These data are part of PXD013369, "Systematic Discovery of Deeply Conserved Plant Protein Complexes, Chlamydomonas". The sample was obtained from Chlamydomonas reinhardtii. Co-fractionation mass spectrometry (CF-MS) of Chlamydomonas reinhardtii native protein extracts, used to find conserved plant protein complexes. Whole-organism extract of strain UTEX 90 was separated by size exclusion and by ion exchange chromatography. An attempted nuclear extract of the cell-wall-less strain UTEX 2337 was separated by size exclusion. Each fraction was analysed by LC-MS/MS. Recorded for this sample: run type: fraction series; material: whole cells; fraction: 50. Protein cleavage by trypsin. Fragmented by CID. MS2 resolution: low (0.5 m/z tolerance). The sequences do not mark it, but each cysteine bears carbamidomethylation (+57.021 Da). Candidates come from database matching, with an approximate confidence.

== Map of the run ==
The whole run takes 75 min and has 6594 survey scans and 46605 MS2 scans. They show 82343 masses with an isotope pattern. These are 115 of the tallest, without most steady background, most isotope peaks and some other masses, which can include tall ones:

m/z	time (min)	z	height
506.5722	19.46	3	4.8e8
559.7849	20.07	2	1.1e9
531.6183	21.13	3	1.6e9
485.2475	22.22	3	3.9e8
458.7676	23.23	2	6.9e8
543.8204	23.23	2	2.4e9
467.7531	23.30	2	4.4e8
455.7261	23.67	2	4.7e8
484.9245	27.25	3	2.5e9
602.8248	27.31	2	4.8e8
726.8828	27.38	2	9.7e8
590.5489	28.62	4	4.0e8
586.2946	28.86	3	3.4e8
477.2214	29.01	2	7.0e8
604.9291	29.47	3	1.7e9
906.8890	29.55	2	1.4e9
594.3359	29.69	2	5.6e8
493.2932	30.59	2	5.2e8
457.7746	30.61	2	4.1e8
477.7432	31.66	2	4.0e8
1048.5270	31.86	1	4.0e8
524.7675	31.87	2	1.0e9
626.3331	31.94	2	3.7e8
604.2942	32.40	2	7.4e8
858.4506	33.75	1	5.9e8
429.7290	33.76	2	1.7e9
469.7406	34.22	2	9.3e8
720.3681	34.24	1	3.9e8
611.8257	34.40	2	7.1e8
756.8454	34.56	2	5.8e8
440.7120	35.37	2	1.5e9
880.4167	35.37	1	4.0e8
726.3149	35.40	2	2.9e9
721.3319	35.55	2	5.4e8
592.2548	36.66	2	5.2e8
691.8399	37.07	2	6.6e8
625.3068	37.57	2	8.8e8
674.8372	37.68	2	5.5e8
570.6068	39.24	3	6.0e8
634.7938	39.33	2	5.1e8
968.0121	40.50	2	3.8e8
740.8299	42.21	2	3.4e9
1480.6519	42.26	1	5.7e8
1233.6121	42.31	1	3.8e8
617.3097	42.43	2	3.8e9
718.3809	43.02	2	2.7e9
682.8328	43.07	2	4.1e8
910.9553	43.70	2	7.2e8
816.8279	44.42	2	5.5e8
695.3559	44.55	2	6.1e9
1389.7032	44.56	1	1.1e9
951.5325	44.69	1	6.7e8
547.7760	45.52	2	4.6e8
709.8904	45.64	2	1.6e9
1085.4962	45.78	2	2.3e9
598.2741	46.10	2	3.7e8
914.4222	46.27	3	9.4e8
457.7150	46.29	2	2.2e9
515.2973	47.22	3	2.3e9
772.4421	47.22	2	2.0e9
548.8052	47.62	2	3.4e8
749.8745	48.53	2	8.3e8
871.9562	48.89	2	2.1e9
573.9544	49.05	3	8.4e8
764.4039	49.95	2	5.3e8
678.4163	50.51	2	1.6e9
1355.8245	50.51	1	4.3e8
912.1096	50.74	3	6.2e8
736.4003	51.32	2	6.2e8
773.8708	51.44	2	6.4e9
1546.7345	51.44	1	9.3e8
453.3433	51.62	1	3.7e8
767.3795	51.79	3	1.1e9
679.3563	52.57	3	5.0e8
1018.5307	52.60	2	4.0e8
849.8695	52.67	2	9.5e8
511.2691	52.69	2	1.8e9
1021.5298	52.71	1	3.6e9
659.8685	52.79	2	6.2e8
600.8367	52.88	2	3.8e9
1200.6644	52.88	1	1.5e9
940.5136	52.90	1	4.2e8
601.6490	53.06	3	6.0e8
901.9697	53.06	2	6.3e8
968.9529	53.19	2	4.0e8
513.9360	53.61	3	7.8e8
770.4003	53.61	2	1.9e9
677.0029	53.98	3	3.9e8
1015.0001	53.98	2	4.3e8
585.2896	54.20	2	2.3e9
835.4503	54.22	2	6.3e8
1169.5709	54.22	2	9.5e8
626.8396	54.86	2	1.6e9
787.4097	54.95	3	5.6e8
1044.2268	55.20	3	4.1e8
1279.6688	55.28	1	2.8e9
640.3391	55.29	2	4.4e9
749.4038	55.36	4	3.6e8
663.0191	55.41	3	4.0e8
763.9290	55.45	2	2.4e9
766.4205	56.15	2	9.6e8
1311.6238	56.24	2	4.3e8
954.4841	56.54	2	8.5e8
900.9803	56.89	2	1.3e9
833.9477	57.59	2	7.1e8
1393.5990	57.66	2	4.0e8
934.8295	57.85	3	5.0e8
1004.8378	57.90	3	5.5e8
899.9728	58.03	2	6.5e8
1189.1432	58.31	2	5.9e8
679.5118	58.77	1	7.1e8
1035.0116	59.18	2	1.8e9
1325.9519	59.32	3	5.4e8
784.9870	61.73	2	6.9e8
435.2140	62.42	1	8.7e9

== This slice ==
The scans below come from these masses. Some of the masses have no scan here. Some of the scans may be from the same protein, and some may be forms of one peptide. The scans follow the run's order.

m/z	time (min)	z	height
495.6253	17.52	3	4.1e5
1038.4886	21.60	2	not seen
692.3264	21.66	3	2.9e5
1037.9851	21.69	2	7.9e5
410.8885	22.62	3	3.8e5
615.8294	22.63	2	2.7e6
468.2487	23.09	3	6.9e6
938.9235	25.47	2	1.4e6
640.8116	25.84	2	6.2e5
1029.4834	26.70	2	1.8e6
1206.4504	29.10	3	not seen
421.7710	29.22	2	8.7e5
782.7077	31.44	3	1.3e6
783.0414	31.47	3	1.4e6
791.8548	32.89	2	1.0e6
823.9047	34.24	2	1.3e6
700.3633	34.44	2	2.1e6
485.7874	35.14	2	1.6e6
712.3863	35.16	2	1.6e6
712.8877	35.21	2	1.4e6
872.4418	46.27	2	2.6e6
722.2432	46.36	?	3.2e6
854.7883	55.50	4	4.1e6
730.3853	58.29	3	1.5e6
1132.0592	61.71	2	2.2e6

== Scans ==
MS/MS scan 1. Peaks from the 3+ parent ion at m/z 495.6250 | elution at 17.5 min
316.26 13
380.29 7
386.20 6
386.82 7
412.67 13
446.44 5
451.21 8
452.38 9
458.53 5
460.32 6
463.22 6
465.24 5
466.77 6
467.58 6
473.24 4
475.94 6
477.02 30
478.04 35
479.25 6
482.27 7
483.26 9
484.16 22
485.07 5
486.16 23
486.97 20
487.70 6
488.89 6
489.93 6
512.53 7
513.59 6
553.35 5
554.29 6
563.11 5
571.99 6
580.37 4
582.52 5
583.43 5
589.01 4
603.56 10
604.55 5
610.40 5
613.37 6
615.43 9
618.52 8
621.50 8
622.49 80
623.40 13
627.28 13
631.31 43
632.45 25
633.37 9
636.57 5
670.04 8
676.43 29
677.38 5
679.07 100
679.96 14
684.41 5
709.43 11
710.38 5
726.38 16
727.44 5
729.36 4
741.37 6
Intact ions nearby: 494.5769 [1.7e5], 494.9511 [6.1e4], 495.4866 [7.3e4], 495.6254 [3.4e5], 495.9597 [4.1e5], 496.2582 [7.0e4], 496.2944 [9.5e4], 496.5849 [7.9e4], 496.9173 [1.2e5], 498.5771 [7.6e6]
What each peak is: 316.26 y7++ | 463.22 y5+ | 622.49 y13++ | 627.28 b6+ | 631.31 y7+ | 679.07 y14++ | 726.38 b7+ | 727.44 b7+ isotope
Best candidate: KITNIGVKPAGGAMK (confident)

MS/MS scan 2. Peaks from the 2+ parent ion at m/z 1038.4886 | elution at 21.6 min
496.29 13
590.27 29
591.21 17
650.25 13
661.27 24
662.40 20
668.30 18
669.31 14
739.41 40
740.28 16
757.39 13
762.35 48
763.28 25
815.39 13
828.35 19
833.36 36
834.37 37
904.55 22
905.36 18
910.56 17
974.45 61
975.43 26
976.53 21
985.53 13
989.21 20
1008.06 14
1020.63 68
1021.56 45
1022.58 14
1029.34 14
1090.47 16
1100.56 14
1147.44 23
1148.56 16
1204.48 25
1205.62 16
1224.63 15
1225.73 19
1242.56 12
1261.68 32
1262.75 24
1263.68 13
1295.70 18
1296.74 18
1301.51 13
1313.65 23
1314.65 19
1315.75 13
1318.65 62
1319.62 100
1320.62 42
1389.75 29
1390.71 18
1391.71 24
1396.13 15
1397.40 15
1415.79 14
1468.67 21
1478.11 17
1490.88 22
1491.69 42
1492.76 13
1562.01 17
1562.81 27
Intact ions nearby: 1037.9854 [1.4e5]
What each peak is: 496.29 b7-H2O+ | 590.27 y6+ | 661.27 y7+ | 668.30 b9-H2O+ | 739.41 b10-H2O+ | 740.28 b10-H2O+ isotope | 757.39 b10+ | 762.35 y8+ | 763.28 y8+ isotope | 815.39 y9-H2O+ | 833.36 y9+ | 904.55 y10+ | 910.56 b13-H2O+ | 985.53 b14+ | 1090.47 y12+ | 1100.56 b15+ | 1147.44 y13+ | 1148.56 y13+ isotope | 1204.48 y14+ | 1205.62 y14+ isotope | 1224.63 b17-H2O+ | 1242.56 b17+ | 1261.68 y15+ | 1262.75 y15+ isotope | 1295.70 b18-H2O+ | 1296.74 b18-H2O+ isotope | 1301.51 y16-NH3+ | 1313.65 b18+ | 1314.65 b18+ isotope | 1318.65 y16+ | 1389.75 y17+ | 1390.71 y17+ isotope | 1490.88 y18+
Best candidate: AAATAGAATAGGGGDAAATAGADEAK picked at isotope +1 (confident)

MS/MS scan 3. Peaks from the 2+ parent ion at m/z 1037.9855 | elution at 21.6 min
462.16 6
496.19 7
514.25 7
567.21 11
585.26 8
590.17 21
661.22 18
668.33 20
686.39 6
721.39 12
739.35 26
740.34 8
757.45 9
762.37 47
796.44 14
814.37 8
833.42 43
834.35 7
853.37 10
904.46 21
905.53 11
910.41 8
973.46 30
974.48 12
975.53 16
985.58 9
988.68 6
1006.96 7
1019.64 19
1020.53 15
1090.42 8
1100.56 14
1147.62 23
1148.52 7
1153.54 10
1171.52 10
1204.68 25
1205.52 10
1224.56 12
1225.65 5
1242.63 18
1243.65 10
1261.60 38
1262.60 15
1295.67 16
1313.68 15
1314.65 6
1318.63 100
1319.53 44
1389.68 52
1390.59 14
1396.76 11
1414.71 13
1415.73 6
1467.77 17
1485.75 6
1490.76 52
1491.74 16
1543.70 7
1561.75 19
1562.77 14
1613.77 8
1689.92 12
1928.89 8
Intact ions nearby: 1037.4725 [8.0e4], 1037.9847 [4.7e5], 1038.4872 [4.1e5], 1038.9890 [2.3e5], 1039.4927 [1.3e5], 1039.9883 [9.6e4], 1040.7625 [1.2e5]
What each peak is: 462.16 y4+ | 496.19 b7-H2O+ | 514.25 b7+ | 567.21 b8-H2O+ | 585.26 b8+ | 590.17 y6+ | 661.22 y7+ | 668.33 b9-H2O+ | 686.39 b9+ | 739.35 b10-H2O+ | 740.34 b10-H2O+ isotope | 757.45 b10+ | 762.37 y8+ | 796.44 b11-H2O+ | 814.37 b11+ | 833.42 y9+ | 834.35 y9+ isotope | 853.37 b12-H2O+ | 904.46 y10+ | 905.53 y10+ isotope | 910.41 b13-H2O+ | 975.53 y11+ | 985.58 b14+ | 1090.42 y12+ | 1100.56 b15+ | 1147.62 y13+ | 1148.52 y13+ isotope | 1153.54 b16-H2O+ | 1171.52 b16+ | 1204.68 y14+ | 1205.52 y14+ isotope | 1224.56 b17-H2O+ | 1225.65 b17-H2O+ isotope | 1242.63 b17+ | 1243.65 b17+ isotope | 1261.60 y15+ | 1262.60 y15+ isotope | 1295.67 b18-H2O+ | 1313.68 b18+ | 1314.65 b18+ isotope | 1318.63 y16+ | 1319.53 y16+ isotope | 1389.68 y17+ | 1390.59 y17+ isotope | 1396.76 b19-H2O+ | 1414.71 b19+ | 1415.73 b19+ isotope | 1467.77 b20-H2O+ | 1485.75 b20+ | 1490.76 y18+ | 1491.74 y18+ isotope | 1543.70 y19-H2O+ | 1561.75 y19+ | 1562.77 y19+ isotope | 1613.77 b22+ | 1689.92 y21+ | 1928.89 b25+
Best candidate: AAATAGAATAGGGGDAAATAGADEAK (confident)

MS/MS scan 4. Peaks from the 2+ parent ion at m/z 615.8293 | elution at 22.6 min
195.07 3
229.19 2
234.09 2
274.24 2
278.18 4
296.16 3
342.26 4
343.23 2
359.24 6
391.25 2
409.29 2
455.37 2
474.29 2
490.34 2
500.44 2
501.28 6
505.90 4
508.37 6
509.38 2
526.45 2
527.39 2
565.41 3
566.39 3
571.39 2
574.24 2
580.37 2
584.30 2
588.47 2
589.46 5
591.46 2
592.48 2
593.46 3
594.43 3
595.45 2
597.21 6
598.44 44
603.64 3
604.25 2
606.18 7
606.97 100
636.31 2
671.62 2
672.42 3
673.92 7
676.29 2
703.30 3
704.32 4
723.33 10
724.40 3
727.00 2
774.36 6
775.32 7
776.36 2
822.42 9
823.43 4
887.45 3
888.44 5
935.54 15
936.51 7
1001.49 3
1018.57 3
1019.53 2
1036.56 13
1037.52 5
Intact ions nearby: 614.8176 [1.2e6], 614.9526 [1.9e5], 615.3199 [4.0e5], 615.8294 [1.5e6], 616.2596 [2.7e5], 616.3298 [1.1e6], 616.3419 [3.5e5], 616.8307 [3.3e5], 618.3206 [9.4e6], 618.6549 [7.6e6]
What each peak is: 195.07 b2+ | 296.16 b3+ | 359.24 y3-H2O+ | 391.25 b4-H2O+ | 409.29 b4+ | 490.34 b5-H2O+ | 508.37 b5+ | 509.38 b5+ isotope | 565.41 y5+ | 606.97 p-H2O++ | 636.31 y6+ | 723.33 y7+ | 724.40 y7+ isotope | 822.42 y8+ | 823.43 y8+ isotope | 935.54 y9+ | 936.51 y9+ isotope | 1018.57 y10-H2O+ | 1036.56 y10+ | 1037.52 y10+ isotope
Best candidate: GHTLVSASTVMK (confident)

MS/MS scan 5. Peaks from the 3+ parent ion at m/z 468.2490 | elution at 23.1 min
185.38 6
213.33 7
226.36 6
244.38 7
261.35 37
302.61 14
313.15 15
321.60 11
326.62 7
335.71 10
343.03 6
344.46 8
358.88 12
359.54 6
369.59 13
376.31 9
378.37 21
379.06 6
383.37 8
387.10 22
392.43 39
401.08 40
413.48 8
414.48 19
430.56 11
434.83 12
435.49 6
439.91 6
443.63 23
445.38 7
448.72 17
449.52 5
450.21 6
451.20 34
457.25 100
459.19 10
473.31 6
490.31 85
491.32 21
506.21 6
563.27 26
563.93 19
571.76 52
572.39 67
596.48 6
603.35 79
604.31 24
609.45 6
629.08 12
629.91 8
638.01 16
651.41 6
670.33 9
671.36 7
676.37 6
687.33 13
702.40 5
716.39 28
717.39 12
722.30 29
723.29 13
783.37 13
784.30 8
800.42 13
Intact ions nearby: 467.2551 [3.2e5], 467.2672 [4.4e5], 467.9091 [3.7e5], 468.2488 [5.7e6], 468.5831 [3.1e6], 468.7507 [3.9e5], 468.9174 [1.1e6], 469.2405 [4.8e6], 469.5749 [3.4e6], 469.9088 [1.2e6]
What each peak is: 261.35 y2+ | 344.46 b5++ | 358.88 y6++ | 376.31 y3+ | 401.08 b6++ | 457.25 b7++ | 473.31 y4-NH3+ | 490.31 y4+ | 491.32 y4+ isotope | 571.76 b9++ | 603.35 y5+ | 604.31 y5+ isotope | 629.08 b10++ or y10-H2O++ | 638.01 y10++ | 687.33 b5+ | 716.39 y6+ | 717.39 y6+ isotope | 800.42 b6+
Best candidate: KKDWELLNDNK (fairly confident)

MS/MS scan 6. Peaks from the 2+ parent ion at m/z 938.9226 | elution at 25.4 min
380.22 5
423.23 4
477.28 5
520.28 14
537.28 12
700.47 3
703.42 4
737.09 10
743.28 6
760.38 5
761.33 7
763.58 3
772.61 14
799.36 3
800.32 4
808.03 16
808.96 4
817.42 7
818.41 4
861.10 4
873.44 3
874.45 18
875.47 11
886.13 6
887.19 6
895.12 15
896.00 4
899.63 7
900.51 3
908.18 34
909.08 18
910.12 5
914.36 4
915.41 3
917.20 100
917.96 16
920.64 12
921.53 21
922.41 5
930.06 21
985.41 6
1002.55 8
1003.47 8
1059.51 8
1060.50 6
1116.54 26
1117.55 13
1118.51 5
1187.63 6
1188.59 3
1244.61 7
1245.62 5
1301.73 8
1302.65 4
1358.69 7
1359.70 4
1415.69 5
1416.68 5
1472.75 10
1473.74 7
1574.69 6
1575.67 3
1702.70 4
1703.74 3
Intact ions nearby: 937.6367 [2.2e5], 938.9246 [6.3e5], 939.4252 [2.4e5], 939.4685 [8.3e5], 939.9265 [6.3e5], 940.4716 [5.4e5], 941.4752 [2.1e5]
What each peak is: 703.42 y7+ | 737.09 y20++ | 743.28 b10-H2O+ | 760.38 y8+ | 761.33 b10+ | 772.61 y21++ | 800.32 b11-H2O+ | 808.03 y22++ | 817.42 y9+ | 818.41 b11+ | 873.44 y23++ | 874.45 y10+ | 914.36 b13-H2O+ | 930.06 p-H2O++ | 985.41 b14-H2O+ | 1002.55 y12+ | 1003.47 b14+ | 1059.51 y13+ | 1060.50 b15+ | 1116.54 y14+ | 1117.55 b16+ | 1118.51 b16+ isotope | 1187.63 y15+ | 1188.59 y15+ isotope | 1244.61 y16+ | 1245.62 y16+ isotope | 1301.73 y17+ | 1302.65 y17+ isotope | 1358.69 y18+ | 1359.70 y18+ isotope | 1415.69 y19+ | 1416.68 y19+ isotope | 1472.75 y20+ | 1473.74 y20+ isotope | 1574.69 b21+ | 1575.67 b21+ isotope | 1702.70 b23+ | 1703.74 b23+ isotope
Best candidate: MMAAGGGGGAGGGAGGGGTLEGAR (confident)

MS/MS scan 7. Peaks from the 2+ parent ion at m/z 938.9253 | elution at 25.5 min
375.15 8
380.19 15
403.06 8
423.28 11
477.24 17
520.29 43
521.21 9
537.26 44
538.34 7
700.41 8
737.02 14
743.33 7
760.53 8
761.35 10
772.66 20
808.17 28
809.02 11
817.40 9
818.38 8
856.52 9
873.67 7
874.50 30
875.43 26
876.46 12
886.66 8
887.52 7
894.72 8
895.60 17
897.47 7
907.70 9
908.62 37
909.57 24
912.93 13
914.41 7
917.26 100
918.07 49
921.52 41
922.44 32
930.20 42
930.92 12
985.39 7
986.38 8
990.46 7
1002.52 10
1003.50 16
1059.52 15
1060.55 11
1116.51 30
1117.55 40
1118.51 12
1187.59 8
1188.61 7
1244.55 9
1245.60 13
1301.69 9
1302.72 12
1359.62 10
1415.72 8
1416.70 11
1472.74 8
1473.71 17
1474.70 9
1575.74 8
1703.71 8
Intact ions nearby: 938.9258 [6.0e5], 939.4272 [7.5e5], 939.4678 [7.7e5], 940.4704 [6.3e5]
The same precursor as scan 6 and at about the same time. Shared peaks include scan 6's y16+, y17+, y19+, y20+, y20++, y21++, y22++ and y23++.
What each peak is: 737.02 y20++ | 743.33 b10-H2O+ | 760.53 y8+ | 761.35 b10+ | 772.66 y21++ | 808.17 y22++ | 817.40 y9+ | 818.38 b11+ | 856.52 y10-H2O+ | 873.67 y23++ | 874.50 y10+ | 875.43 b12+ | 876.46 b12+ isotope | 914.41 b13-H2O+ | 930.20 p-H2O++ | 985.39 b14-H2O+ | 986.38 b14-NH3+ | 1002.52 y12+ | 1003.50 b14+ | 1059.52 y13+ | 1116.51 y14+ | 1117.55 b16+ | 1118.51 b16+ isotope | 1187.59 y15+ | 1188.61 y15+ isotope | 1244.55 y16+ | 1301.69 y17+ | 1415.72 y19+ | 1472.74 y20+
Best candidate: MMAAGGGGGAGGGAGGGGTLEGAR (confident)

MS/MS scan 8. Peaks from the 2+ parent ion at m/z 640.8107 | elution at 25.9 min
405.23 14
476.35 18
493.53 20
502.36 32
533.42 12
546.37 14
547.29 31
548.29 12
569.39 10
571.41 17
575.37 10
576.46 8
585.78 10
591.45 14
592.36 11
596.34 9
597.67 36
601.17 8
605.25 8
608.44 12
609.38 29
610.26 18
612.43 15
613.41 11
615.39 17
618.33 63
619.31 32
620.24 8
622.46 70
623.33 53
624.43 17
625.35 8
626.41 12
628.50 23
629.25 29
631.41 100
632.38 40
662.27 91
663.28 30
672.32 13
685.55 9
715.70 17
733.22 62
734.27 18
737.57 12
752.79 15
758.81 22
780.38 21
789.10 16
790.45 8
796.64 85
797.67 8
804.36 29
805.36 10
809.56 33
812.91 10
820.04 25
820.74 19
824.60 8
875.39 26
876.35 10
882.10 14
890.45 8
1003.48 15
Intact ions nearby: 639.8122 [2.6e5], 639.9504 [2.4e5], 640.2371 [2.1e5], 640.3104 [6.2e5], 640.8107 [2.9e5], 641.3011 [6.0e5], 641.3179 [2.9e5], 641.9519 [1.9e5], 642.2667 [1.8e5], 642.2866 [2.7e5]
What each peak is: 405.23 b3+ | 476.35 b4+ | 502.36 y10++ | 547.29 b5+ | 548.29 b5+ isotope | 618.33 b6+ | 619.31 b6+ isotope | 631.41 p-H2O++ | 662.27 y6+ | 663.28 y6+ isotope | 733.22 y7+ | 734.27 y7+ isotope | 804.36 y8+ | 805.36 y8+ isotope | 875.39 y9+ | 876.35 y9+ isotope | 1003.48 y10+
Best candidate: YIQAAAPGSMDR picked at isotope +1 (confident)

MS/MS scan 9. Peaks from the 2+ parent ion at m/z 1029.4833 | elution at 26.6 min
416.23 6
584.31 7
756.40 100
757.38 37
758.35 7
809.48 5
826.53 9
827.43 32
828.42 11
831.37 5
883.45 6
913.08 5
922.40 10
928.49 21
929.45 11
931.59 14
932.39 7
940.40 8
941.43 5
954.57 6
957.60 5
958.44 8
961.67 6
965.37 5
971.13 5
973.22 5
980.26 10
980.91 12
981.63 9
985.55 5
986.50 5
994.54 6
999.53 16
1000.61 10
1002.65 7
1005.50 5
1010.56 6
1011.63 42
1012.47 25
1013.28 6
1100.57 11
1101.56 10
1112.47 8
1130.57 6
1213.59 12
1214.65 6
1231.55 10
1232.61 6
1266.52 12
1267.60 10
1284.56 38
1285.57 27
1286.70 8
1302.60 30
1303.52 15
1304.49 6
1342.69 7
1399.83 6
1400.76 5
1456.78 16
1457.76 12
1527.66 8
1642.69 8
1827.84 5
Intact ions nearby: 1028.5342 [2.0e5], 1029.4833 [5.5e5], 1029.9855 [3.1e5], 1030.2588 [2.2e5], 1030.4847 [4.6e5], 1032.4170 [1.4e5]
What each peak is: 416.23 y4+ | 756.40 y8+ | 757.38 y8+ isotope | 809.48 y9-H2O+ | 827.43 y9+ | 828.42 y9+ isotope | 913.08 y24-H2O++ | 922.40 y24++ | 928.49 y10+ | 929.45 y10+ isotope | 940.40 b15-H2O+ | 957.60 y25++ | 958.44 b15+ | 999.53 y11+ | 1000.61 y11+ isotope | 1100.57 y12+ | 1112.47 b17-H2O+ | 1130.57 b17+ | 1213.59 b18-H2O+ | 1214.65 b18-H2O+ isotope | 1231.55 b18+ | 1232.61 b18+ isotope | 1284.56 b19-H2O+ | 1302.60 b19+ | 1303.52 b19+ isotope | 1342.69 y16+ | 1399.83 y17+ | 1400.76 y17+ isotope | 1456.78 y18+ | 1457.76 y18+ isotope | 1527.66 b22+ or y19+ | 1642.69 b23+
Best candidate: SGAGGSGGAGGGGGATATAPGADALGR (confident)

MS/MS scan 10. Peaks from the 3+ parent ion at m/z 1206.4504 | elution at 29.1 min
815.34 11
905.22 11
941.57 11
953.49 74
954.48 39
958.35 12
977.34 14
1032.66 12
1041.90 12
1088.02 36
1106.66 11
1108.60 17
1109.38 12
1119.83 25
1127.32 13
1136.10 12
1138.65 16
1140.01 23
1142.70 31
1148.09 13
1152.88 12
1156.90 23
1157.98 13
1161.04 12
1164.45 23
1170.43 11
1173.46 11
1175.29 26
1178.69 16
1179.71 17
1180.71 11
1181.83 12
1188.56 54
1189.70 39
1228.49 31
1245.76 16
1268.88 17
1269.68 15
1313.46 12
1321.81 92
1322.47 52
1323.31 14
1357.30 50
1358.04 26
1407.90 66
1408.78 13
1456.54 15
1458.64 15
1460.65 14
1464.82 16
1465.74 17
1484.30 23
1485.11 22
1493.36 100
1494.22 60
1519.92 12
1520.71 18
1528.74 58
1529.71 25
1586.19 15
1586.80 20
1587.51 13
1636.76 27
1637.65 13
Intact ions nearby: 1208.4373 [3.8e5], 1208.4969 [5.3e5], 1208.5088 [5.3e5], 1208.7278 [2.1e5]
What each peak is: 905.22 b9+ or y23+++ | 958.35 b10-H2O+ | 977.34 y16++ | 1041.90 y17++ | 1106.66 y18++ | 1228.49 y20++ | 1321.81 y22++ | 1357.30 y23++ | 1407.90 y24++ | 1464.82 y25++ | 1493.36 y26++ | 1528.74 y27++ | 1586.19 y28++ | 1636.76 y29++
Best candidate: ESETDAGNTAGEEDEEEEEEEEEEEGDDKKDD (fairly confident)

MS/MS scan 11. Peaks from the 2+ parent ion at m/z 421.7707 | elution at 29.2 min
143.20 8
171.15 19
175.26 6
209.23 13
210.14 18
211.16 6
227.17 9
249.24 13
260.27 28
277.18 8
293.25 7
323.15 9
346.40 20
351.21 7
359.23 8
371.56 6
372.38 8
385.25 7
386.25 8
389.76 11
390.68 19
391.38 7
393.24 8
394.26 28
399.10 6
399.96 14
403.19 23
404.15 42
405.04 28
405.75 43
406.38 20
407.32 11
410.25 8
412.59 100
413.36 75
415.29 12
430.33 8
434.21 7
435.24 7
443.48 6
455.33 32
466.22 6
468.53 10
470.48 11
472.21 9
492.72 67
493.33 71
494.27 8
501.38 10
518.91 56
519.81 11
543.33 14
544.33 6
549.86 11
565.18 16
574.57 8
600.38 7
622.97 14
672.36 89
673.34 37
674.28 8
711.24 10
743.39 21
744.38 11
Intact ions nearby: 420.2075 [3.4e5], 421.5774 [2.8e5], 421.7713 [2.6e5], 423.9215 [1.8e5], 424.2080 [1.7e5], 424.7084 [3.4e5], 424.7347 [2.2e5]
What each peak is: 143.20 a2+ | 171.15 b2+ | 372.38 y7++ | 385.25 a4+ | 412.59 p-H2O++ | 430.33 y4+ | 543.33 y5+ | 544.33 y5+ isotope | 672.36 y6+ | 673.34 y6+ isotope | 743.39 y7+ | 744.38 y7+ isotope
Best candidate: VAELLVAK (fairly confident)

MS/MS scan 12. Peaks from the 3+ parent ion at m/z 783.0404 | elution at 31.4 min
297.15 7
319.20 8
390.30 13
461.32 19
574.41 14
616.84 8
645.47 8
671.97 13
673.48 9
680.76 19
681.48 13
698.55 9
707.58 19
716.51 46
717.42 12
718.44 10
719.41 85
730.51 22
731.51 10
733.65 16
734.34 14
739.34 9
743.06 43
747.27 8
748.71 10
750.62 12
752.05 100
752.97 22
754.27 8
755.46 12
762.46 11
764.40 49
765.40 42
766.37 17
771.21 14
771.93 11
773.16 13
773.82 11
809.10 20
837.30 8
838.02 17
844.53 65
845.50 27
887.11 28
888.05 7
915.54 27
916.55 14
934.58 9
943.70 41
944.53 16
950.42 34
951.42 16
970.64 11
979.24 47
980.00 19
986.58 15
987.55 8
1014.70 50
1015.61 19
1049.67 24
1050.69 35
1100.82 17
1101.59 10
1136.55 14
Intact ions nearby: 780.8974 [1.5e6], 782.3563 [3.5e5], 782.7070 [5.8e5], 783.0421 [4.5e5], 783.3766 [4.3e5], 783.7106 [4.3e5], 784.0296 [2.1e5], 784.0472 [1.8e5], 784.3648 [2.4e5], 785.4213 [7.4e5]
What each peak is: 319.20 y3+ | 390.30 y4+ | 461.32 y5+ | 574.41 y6+ | 616.84 b15++ | 645.47 b16++ | 671.97 b17-H2O++ | 673.48 y7+ | 680.76 b17++ | 707.58 b18-H2O++ | 716.51 b18++ | 730.51 y8+ | 731.51 y8+ isotope | 743.06 b19-H2O++ | 750.62 y19++ | 752.05 b19++ | 809.10 b21++ | 837.30 b22++ | 844.53 y10+ | 845.50 y10+ isotope | 887.11 b23++ | 915.54 y11+ | 916.55 y11+ isotope | 934.58 b24-H2O++ | 943.70 b24++ | 979.24 b25++ | 986.58 y12+ | 987.55 y12+ isotope | 1014.70 b26++ | 1100.82 b28++
Best candidate: HYGGSSSGGGGAEGAGAAAGGGVLAAATK picked at isotope +1 (confident)

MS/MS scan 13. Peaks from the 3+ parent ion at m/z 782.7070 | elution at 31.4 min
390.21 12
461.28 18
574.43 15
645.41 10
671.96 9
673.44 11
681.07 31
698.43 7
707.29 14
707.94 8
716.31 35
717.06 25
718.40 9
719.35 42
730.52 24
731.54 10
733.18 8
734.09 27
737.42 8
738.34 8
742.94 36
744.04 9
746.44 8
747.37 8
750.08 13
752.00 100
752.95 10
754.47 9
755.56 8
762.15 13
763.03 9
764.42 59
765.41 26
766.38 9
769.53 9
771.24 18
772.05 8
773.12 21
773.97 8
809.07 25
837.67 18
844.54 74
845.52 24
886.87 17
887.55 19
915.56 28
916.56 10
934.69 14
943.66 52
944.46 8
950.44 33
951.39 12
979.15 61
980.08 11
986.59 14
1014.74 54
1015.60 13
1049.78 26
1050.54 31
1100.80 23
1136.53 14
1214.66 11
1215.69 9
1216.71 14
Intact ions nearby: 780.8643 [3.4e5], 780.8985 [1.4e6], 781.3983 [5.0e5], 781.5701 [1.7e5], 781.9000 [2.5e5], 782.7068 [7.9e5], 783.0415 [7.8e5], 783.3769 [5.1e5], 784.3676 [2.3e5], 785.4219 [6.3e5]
What each peak is: 390.21 y4+ | 461.28 y5+ | 574.43 y6+ | 645.41 b16++ | 671.96 b17-H2O++ | 673.44 y7+ | 681.07 b17++ | 716.31 b18++ | 730.52 y8+ | 731.54 y8+ isotope | 733.18 b8+ | 742.94 b19-H2O++ | 752.00 b19++ | 769.53 y9-H2O+ | 809.07 b21++ | 837.67 b22++ | 844.54 y10+ | 845.52 y10+ isotope | 886.87 b23++ | 915.56 y11+ | 916.56 y11+ isotope | 934.69 b24-H2O++ | 943.66 b24++ | 979.15 b25++ | 986.59 y12+ | 1014.74 b26++ | 1100.80 b28++
Best candidate: HYGGSSSGGGGAEGAGAAAGGGVLAAATK (confident)

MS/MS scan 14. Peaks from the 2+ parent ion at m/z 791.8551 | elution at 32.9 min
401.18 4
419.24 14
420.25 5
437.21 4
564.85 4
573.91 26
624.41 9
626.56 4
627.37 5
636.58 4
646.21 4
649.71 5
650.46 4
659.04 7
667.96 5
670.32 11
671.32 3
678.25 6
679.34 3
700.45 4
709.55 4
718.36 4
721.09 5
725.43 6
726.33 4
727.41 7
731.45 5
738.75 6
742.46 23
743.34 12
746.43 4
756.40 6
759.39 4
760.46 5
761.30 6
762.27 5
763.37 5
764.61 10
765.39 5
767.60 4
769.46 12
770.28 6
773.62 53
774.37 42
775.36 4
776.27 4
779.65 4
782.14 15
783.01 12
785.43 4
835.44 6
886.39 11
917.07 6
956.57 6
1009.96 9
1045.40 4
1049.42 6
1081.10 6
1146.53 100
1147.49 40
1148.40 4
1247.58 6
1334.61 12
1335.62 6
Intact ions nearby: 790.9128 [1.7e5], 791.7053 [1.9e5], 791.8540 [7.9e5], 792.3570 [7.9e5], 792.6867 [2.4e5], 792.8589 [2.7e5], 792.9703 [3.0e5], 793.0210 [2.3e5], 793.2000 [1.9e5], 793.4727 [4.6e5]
What each peak is: 419.24 b4-H2O+ | 437.21 b4+ | 573.91 y10++ | 624.41 y11++ | 670.32 y6+ | 671.32 y6+ isotope | 785.43 y7+ | 886.39 y8+ | 1049.42 y9+ | 1146.53 y10+ | 1147.49 y10+ isotope | 1247.58 y11+ | 1334.61 y12+ | 1335.62 y12+ isotope
Best candidate: FTSTPYTDSYSTGR (confident)

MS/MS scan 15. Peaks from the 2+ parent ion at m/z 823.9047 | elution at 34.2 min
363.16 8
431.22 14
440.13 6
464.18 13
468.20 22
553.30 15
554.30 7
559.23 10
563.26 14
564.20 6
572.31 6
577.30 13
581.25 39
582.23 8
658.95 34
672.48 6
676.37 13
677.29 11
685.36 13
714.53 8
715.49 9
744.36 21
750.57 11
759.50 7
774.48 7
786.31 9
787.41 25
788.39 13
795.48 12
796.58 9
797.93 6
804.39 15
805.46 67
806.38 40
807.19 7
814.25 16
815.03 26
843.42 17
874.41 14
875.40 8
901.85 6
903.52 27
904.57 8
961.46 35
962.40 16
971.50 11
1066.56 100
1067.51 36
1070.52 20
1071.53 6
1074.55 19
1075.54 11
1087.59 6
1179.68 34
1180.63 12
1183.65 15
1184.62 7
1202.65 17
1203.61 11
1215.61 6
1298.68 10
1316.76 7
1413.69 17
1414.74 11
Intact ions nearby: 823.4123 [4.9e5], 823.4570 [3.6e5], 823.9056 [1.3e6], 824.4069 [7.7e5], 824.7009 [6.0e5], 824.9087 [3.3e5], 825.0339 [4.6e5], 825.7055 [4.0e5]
What each peak is: 440.13 a4+ | 464.18 y4+ | 468.20 b4+ | 553.30 a5+ | 559.23 y5-H2O+ | 563.26 b5-H2O+ | 577.30 y5+ | 581.25 b5+ | 582.23 b5+ isotope | 658.95 y11++ | 676.37 y6+ | 714.53 y12-H2O++ | 744.36 b6+ | 787.41 y7-NH3+ | 788.39 y7-NH3+ isotope | 804.39 y7+ | 815.03 p-H2O++ | 843.42 b7+ | 903.52 y8+ | 904.57 y8+ isotope | 971.50 b8+ | 1066.56 y9+ | 1067.51 y9+ isotope | 1070.52 b9+ | 1071.53 b9+ isotope | 1179.68 y10+ | 1180.63 y10+ isotope | 1183.65 b10+ | 1184.62 b10+ isotope | 1298.68 b11+ | 1316.76 y11+ | 1413.69 b12+ | 1414.74 b12+ isotope
Best candidate: SNEHIYVQVIDDSK (confident)

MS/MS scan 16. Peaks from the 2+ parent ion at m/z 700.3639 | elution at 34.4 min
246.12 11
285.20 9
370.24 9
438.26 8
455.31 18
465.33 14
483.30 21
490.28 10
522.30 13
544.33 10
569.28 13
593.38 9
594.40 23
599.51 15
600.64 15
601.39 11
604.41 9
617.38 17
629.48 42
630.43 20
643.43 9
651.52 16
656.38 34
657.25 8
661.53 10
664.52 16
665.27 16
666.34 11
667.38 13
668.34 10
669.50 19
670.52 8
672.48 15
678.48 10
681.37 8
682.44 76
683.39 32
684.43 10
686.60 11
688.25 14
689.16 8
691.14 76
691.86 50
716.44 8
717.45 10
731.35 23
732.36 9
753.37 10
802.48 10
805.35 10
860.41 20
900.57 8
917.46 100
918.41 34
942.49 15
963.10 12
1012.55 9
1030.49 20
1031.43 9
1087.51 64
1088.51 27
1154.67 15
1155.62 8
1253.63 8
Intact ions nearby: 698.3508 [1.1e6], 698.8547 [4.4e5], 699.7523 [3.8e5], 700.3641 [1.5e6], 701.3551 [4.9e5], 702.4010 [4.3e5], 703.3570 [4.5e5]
What each peak is: 285.20 a4+ | 370.24 b5+ | 455.31 a6+ | 465.33 b6-H2O+ | 483.30 b6+ | 522.30 b7-H2O+ | 544.33 y12++ | 617.38 y7+ | 629.48 y14++ | 669.50 b8+ | 670.52 b8+ isotope | 691.14 p-H2O++ | 731.35 y8+ | 732.36 y8+ isotope | 860.41 y9+ | 917.46 y10+ | 918.41 y10+ isotope | 1012.55 b12+ or y11-H2O+ | 1030.49 y11+ | 1031.43 y11+ isotope | 1087.51 y12+ | 1088.51 y12+ isotope | 1253.63 b15+
Best candidate: AAGLGLGENGGDAGLK (confident)

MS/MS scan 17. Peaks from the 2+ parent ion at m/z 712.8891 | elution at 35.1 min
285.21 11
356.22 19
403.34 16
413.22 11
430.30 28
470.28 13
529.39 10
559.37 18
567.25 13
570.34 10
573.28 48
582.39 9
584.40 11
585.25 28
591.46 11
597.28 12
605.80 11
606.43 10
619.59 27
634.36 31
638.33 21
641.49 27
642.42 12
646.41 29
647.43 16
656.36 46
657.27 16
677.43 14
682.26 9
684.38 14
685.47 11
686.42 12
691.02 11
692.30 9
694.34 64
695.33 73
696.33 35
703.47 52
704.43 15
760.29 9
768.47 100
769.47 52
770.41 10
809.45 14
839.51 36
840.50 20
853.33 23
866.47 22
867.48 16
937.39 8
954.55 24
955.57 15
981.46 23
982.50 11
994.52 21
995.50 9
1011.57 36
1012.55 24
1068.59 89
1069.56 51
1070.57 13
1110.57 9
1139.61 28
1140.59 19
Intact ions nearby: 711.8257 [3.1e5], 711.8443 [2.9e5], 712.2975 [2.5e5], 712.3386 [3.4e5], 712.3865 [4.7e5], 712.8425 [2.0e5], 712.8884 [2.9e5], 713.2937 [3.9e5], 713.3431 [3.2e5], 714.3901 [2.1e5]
What each peak is: 285.21 b4+ | 356.22 b5+ | 413.22 b6+ | 430.30 y4+ | 470.28 b7+ | 529.39 y5+ | 567.25 b8-H2O+ | 570.34 y13++ | 582.39 y6-H2O+ | 585.25 b8+ | 605.80 y14++ | 638.33 b9-H2O+ | 641.49 y15++ | 656.36 b9+ | 657.27 b9+ isotope | 703.47 p-H2O++ | 768.47 y8+ | 769.47 y8+ isotope | 839.51 y9+ | 840.50 y9+ isotope | 954.55 y10+ | 955.57 y10+ isotope | 994.52 b13+ | 995.50 b13+ isotope | 1011.57 y11+ | 1012.55 y11+ isotope | 1068.59 y12+ | 1069.56 y12+ isotope | 1139.61 y13+ | 1140.59 y13+ isotope
Best candidate: AAAAAGGDAPAAVAALR picked at isotope +1 (confident)

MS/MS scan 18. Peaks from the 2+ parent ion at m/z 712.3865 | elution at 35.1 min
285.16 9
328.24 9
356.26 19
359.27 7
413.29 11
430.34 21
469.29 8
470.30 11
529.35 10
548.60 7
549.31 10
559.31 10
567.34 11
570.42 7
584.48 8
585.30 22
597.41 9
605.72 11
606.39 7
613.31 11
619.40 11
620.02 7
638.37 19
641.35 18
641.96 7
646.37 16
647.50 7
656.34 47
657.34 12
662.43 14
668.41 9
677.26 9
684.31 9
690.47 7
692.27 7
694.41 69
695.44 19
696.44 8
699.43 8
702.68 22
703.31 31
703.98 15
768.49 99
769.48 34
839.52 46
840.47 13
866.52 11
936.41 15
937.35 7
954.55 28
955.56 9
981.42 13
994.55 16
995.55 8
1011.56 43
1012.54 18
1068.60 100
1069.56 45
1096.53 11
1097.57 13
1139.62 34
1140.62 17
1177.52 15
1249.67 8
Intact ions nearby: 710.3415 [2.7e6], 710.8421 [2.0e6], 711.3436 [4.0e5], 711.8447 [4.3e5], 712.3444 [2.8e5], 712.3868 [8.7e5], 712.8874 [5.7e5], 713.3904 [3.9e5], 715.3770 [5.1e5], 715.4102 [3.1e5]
What each peak is: 285.16 b4+ | 328.24 a5+ | 356.26 b5+ | 359.27 y3+ | 413.29 b6+ or y4-NH3+ | 430.34 y4+ | 470.30 b7+ | 529.35 y5+ | 567.34 b8-H2O+ | 570.42 y13++ | 585.30 b8+ | 638.37 b9-H2O+ | 641.35 y15++ | 656.34 b9+ | 657.34 b9+ isotope | 703.31 p-H2O++ | 768.49 y8+ | 769.48 y8+ isotope | 839.52 y9+ | 840.47 y9+ isotope | 954.55 y10+ | 955.56 y10+ isotope | 994.55 b13+ | 995.55 b13+ isotope | 1011.56 y11+ | 1012.54 y11+ isotope | 1068.60 y12+ | 1069.56 y12+ isotope | 1139.62 y13+ | 1140.62 y13+ isotope | 1249.67 b16+
Best candidate: AAAAAGGDAPAAVAALR (confident)

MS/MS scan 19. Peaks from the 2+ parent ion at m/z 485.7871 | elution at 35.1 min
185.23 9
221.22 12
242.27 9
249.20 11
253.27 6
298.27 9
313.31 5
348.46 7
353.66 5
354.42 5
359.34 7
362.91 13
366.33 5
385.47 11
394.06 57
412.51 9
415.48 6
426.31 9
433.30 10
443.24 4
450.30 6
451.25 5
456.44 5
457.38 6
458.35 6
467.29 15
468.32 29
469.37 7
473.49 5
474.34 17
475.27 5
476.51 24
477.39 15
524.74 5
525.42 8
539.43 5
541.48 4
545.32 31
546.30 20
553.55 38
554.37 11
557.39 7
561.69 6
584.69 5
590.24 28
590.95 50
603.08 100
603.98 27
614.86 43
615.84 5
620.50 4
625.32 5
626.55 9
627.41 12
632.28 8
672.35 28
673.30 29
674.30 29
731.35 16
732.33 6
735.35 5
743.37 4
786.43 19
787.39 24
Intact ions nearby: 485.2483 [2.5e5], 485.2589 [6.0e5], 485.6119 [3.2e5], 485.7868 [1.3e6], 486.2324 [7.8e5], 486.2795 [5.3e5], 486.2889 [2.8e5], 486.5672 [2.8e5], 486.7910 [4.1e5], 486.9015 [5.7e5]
What each peak is: 185.23 b2+ | 298.27 b3+ | 359.34 y3+ | 394.06 y7++ | 426.31 b4+ | 474.34 y4+ | 475.27 y4+ isotope | 545.32 y5+ | 673.30 y6+ | 786.43 y7+
Best candidate: LALQADLAR (confident)

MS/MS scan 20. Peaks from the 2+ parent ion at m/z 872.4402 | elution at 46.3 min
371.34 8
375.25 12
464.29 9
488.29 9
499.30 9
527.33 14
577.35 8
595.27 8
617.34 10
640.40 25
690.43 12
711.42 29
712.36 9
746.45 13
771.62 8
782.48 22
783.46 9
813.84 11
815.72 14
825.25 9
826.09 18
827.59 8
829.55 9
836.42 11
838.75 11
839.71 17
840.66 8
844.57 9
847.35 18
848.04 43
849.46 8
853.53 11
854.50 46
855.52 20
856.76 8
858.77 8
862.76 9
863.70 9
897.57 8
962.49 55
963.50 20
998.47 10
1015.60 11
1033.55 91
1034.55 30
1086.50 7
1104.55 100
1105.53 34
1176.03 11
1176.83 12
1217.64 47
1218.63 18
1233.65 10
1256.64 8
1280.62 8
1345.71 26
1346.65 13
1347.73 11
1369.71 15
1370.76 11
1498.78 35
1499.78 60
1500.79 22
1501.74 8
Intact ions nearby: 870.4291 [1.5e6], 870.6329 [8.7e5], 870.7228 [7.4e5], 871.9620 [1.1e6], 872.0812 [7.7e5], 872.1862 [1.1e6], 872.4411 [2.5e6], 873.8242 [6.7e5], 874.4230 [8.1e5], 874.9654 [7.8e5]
What each peak is: 371.34 a4+ | 375.25 y3+ | 488.29 y4+ | 499.30 a5+ | 527.33 b5+ | 617.34 y5+ | 640.40 b6+ | 711.42 b7+ | 712.36 b7+ isotope | 746.45 y6+ | 771.62 y14-H2O++ | 782.48 b8+ | 783.46 b8+ isotope | 847.35 y7+ | 897.57 b9+ | 962.49 y8+ | 963.50 y8+ isotope | 998.47 b10+ | 1033.55 y9+ | 1034.55 y9+ isotope | 1086.50 y10-H2O+ | 1104.55 y10+ | 1105.53 y10+ isotope | 1217.64 y11+ | 1218.63 y11+ isotope | 1256.64 b12+ | 1345.71 y12+ | 1346.65 y12+ isotope | 1369.71 b13+ | 1370.76 b13+ isotope | 1498.78 b14+
Best candidate: LADVQLAADTEEIEAR (confident)

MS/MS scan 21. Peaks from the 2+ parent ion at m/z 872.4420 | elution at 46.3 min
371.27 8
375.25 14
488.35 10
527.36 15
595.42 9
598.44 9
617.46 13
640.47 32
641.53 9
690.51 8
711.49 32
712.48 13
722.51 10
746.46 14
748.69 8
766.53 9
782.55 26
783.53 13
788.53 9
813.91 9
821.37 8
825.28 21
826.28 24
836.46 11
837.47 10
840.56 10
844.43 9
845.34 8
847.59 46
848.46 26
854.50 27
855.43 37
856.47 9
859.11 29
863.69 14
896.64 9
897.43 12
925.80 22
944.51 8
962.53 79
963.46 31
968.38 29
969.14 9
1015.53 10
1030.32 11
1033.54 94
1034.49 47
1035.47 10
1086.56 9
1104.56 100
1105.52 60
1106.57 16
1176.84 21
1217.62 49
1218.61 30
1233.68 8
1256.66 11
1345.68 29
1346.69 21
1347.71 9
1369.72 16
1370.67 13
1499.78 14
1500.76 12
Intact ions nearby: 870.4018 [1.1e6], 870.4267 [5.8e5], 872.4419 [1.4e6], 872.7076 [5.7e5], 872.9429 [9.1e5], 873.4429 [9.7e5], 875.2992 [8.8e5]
The same precursor as scan 20 and at about the same time. Shared peaks include that scan's y5+, y6+, y7+, y8+, y9+, y10+, y11+ and y12+.
What each peak is: 371.27 a4+ | 375.25 y3+ | 488.35 y4+ | 527.36 b5+ | 617.46 y5+ | 640.47 b6+ | 641.53 b6+ isotope | 711.49 b7+ | 712.48 b7+ isotope | 746.46 y6+ | 782.55 b8+ | 783.53 b8+ isotope | 847.59 y7+ | 848.46 y7+ isotope | 863.69 p-H2O++ | 897.43 b9+ | 944.51 y8-H2O+ | 962.53 y8+ | 963.46 y8+ isotope | 1015.53 y9-H2O+ | 1033.54 y9+ | 1034.49 y9+ isotope | 1086.56 y10-H2O+ | 1104.56 y10+ | 1105.52 y10+ isotope | 1217.62 y11+ | 1218.61 y11+ isotope | 1256.66 b12+ | 1345.68 y12+ | 1346.69 y12+ isotope | 1369.72 b13+ | 1370.67 b13+ isotope
Best candidate: LADVQLAADTEEIEAR (confident)

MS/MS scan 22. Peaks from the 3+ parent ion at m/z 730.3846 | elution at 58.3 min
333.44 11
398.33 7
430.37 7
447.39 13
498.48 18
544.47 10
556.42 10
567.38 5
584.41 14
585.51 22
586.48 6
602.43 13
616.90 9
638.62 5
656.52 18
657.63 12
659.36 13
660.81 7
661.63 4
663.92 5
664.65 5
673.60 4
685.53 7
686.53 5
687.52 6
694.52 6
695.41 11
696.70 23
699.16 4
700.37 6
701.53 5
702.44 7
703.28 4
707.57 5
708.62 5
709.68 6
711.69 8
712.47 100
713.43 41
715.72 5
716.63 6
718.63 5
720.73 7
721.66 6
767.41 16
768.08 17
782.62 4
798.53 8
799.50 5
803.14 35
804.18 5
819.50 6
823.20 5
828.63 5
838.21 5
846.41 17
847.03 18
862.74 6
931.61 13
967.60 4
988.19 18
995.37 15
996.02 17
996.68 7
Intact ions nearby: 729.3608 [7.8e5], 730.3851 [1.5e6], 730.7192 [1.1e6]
What each peak is: 498.48 y4+ | 585.51 y5+ | 586.48 y5+ isotope | 656.52 y6+ | 696.70 b14++ | 702.44 b7-H2O+ | 767.41 b16++ | 798.53 y8+ | 803.14 b17++ | 846.41 b18++
Best candidate: ADDALPHLADVMAAAAASPLLR (fairly confident)

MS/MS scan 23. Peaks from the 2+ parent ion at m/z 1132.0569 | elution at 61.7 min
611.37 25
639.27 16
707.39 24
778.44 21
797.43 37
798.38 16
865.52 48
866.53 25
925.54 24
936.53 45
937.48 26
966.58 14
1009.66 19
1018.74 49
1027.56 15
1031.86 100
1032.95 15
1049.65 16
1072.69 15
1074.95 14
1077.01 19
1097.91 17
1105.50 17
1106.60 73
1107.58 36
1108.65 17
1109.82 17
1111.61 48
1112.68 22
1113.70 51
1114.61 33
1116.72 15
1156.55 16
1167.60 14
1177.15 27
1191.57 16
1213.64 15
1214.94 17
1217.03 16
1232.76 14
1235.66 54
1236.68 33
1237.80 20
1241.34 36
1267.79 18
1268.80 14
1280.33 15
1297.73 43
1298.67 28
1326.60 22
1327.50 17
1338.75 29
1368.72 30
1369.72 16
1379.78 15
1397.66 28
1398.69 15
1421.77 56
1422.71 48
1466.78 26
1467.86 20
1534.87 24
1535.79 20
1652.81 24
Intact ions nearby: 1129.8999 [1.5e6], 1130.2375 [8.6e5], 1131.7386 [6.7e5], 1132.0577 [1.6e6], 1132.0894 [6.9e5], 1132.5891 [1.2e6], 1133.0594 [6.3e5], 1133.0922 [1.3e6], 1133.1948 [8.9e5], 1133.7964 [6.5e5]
What each peak is: 707.39 y6+ | 778.44 y7+ | 865.52 y8+ | 866.53 y8+ isotope | 925.54 y17++ | 936.53 y9+ | 937.48 y9+ isotope | 1027.56 b9+ | 1031.86 y19++ | 1049.65 y10+ | 1106.60 y11+ | 1107.58 y11+ isotope | 1156.55 b10+ | 1213.64 b11+ | 1235.66 y12+ | 1236.68 y12+ isotope | 1326.60 b12+ | 1327.50 b12+ isotope | 1397.66 b13+ | 1398.69 b13+ isotope | 1421.77 y13+ | 1422.71 y13+ isotope | 1466.78 b14-H2O+ | 1467.86 b14-H2O+ isotope | 1534.87 y14+ | 1535.79 y14+ isotope
Best candidate: LSPDDAELWEGLASAYQALGR picked at isotope +1 (confident)

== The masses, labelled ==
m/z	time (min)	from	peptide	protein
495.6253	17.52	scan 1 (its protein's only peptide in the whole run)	KITNIGVKPAGGAMK	Pherophorin-C1 protein (Q3HTK6) (rests on one peptide)
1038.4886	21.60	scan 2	AAATAGAATAGGGGDAAATAGADEAK picked at isotope +1	Uncharacterized protein (A0A2K3D1T8)
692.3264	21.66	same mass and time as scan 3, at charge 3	AAATAGAATAGGGGDAAATAGADEAK	Uncharacterized protein (A0A2K3D1T8)
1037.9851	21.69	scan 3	AAATAGAATAGGGGDAAATAGADEAK	Uncharacterized protein (A0A2K3D1T8)
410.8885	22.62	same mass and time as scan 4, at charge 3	GHTLVSASTVMK	Large ribosomal subunit protein uL18c (A8HNJ8)
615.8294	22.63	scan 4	GHTLVSASTVMK	Large ribosomal subunit protein uL18c (A8HNJ8)
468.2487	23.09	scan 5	KKDWELLNDNK	-
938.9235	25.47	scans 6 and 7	MMAAGGGGGAGGGAGGGGTLEGAR	Uncharacterized protein (A0A2K3D1T8)
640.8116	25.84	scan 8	YIQAAAPGSMDR picked at isotope +1	Uncharacterized protein (A0A2K3D1T8)
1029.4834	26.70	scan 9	SGAGGSGGAGGGGGATATAPGADALGR	Uncharacterized protein (A0A2K3D1T8)
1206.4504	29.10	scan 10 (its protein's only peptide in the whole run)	ESETDAGNTAGEEDEEEEEEEEEEEGDDKKDD	Uncharacterized protein (A0A2K3D778) (rests on one peptide)
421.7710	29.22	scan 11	VAELLVAK	Uncharacterized protein (A0A2K3D1T8)
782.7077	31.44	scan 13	HYGGSSSGGGGAEGAGAAAGGGVLAAATK	Uncharacterized protein (A0A2K3D1T8)
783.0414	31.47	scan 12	HYGGSSSGGGGAEGAGAAAGGGVLAAATK picked at isotope +1	Uncharacterized protein (A0A2K3D1T8)
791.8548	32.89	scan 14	FTSTPYTDSYSTGR	SCP domain-containing protein (A0A2K3DP73)
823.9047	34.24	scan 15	SNEHIYVQVIDDSK	Large ribosomal subunit protein uL18c (A8HNJ8)
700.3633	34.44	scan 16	AAGLGLGENGGDAGLK	Uncharacterized protein (A0A2K3D1T8)
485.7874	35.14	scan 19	LALQADLAR	Uncharacterized protein (A0A2K3D1T8)
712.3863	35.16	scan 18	AAAAAGGDAPAAVAALR	Uncharacterized protein (A0A2K3D1T8)
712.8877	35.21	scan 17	AAAAAGGDAPAAVAALR picked at isotope +1	Uncharacterized protein (A0A2K3D1T8)
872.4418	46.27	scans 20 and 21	LADVQLAADTEEIEAR	Uncharacterized protein (A0A2K3D1T8)
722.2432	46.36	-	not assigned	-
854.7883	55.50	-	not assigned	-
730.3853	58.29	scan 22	ADDALPHLADVMAAAAASPLLR	Uncharacterized protein (A0A2K3D1T8)
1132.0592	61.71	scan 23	LSPDDAELWEGLASAYQALGR picked at isotope +1	Uncharacterized protein (A0A2K3D1T8)

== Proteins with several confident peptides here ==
- Scans 2, 3, 6, 7, 8, 9, 11, 12, 13, 16, 17, 18, 19, 20, 21, 22 and 23: 12 peptides of Uncharacterized protein (CHLRE_12g493550v5, A0A2K3D1T8). These scans cover residues 184-199, 279-290, 630-653, 775-800, 946-966, 1399-1427, 1504-1512, 1533-1548, 1561-1582, 1693-1700, 1703-1719 and 1964-1990 of its 2330 residues.
- Scans 4 and 15: 2 peptides of Large ribosomal subunit protein uL18c (CHLRE_01g052100v5, A8HNJ8). These scans cover residues 59-84 of its 145 residues.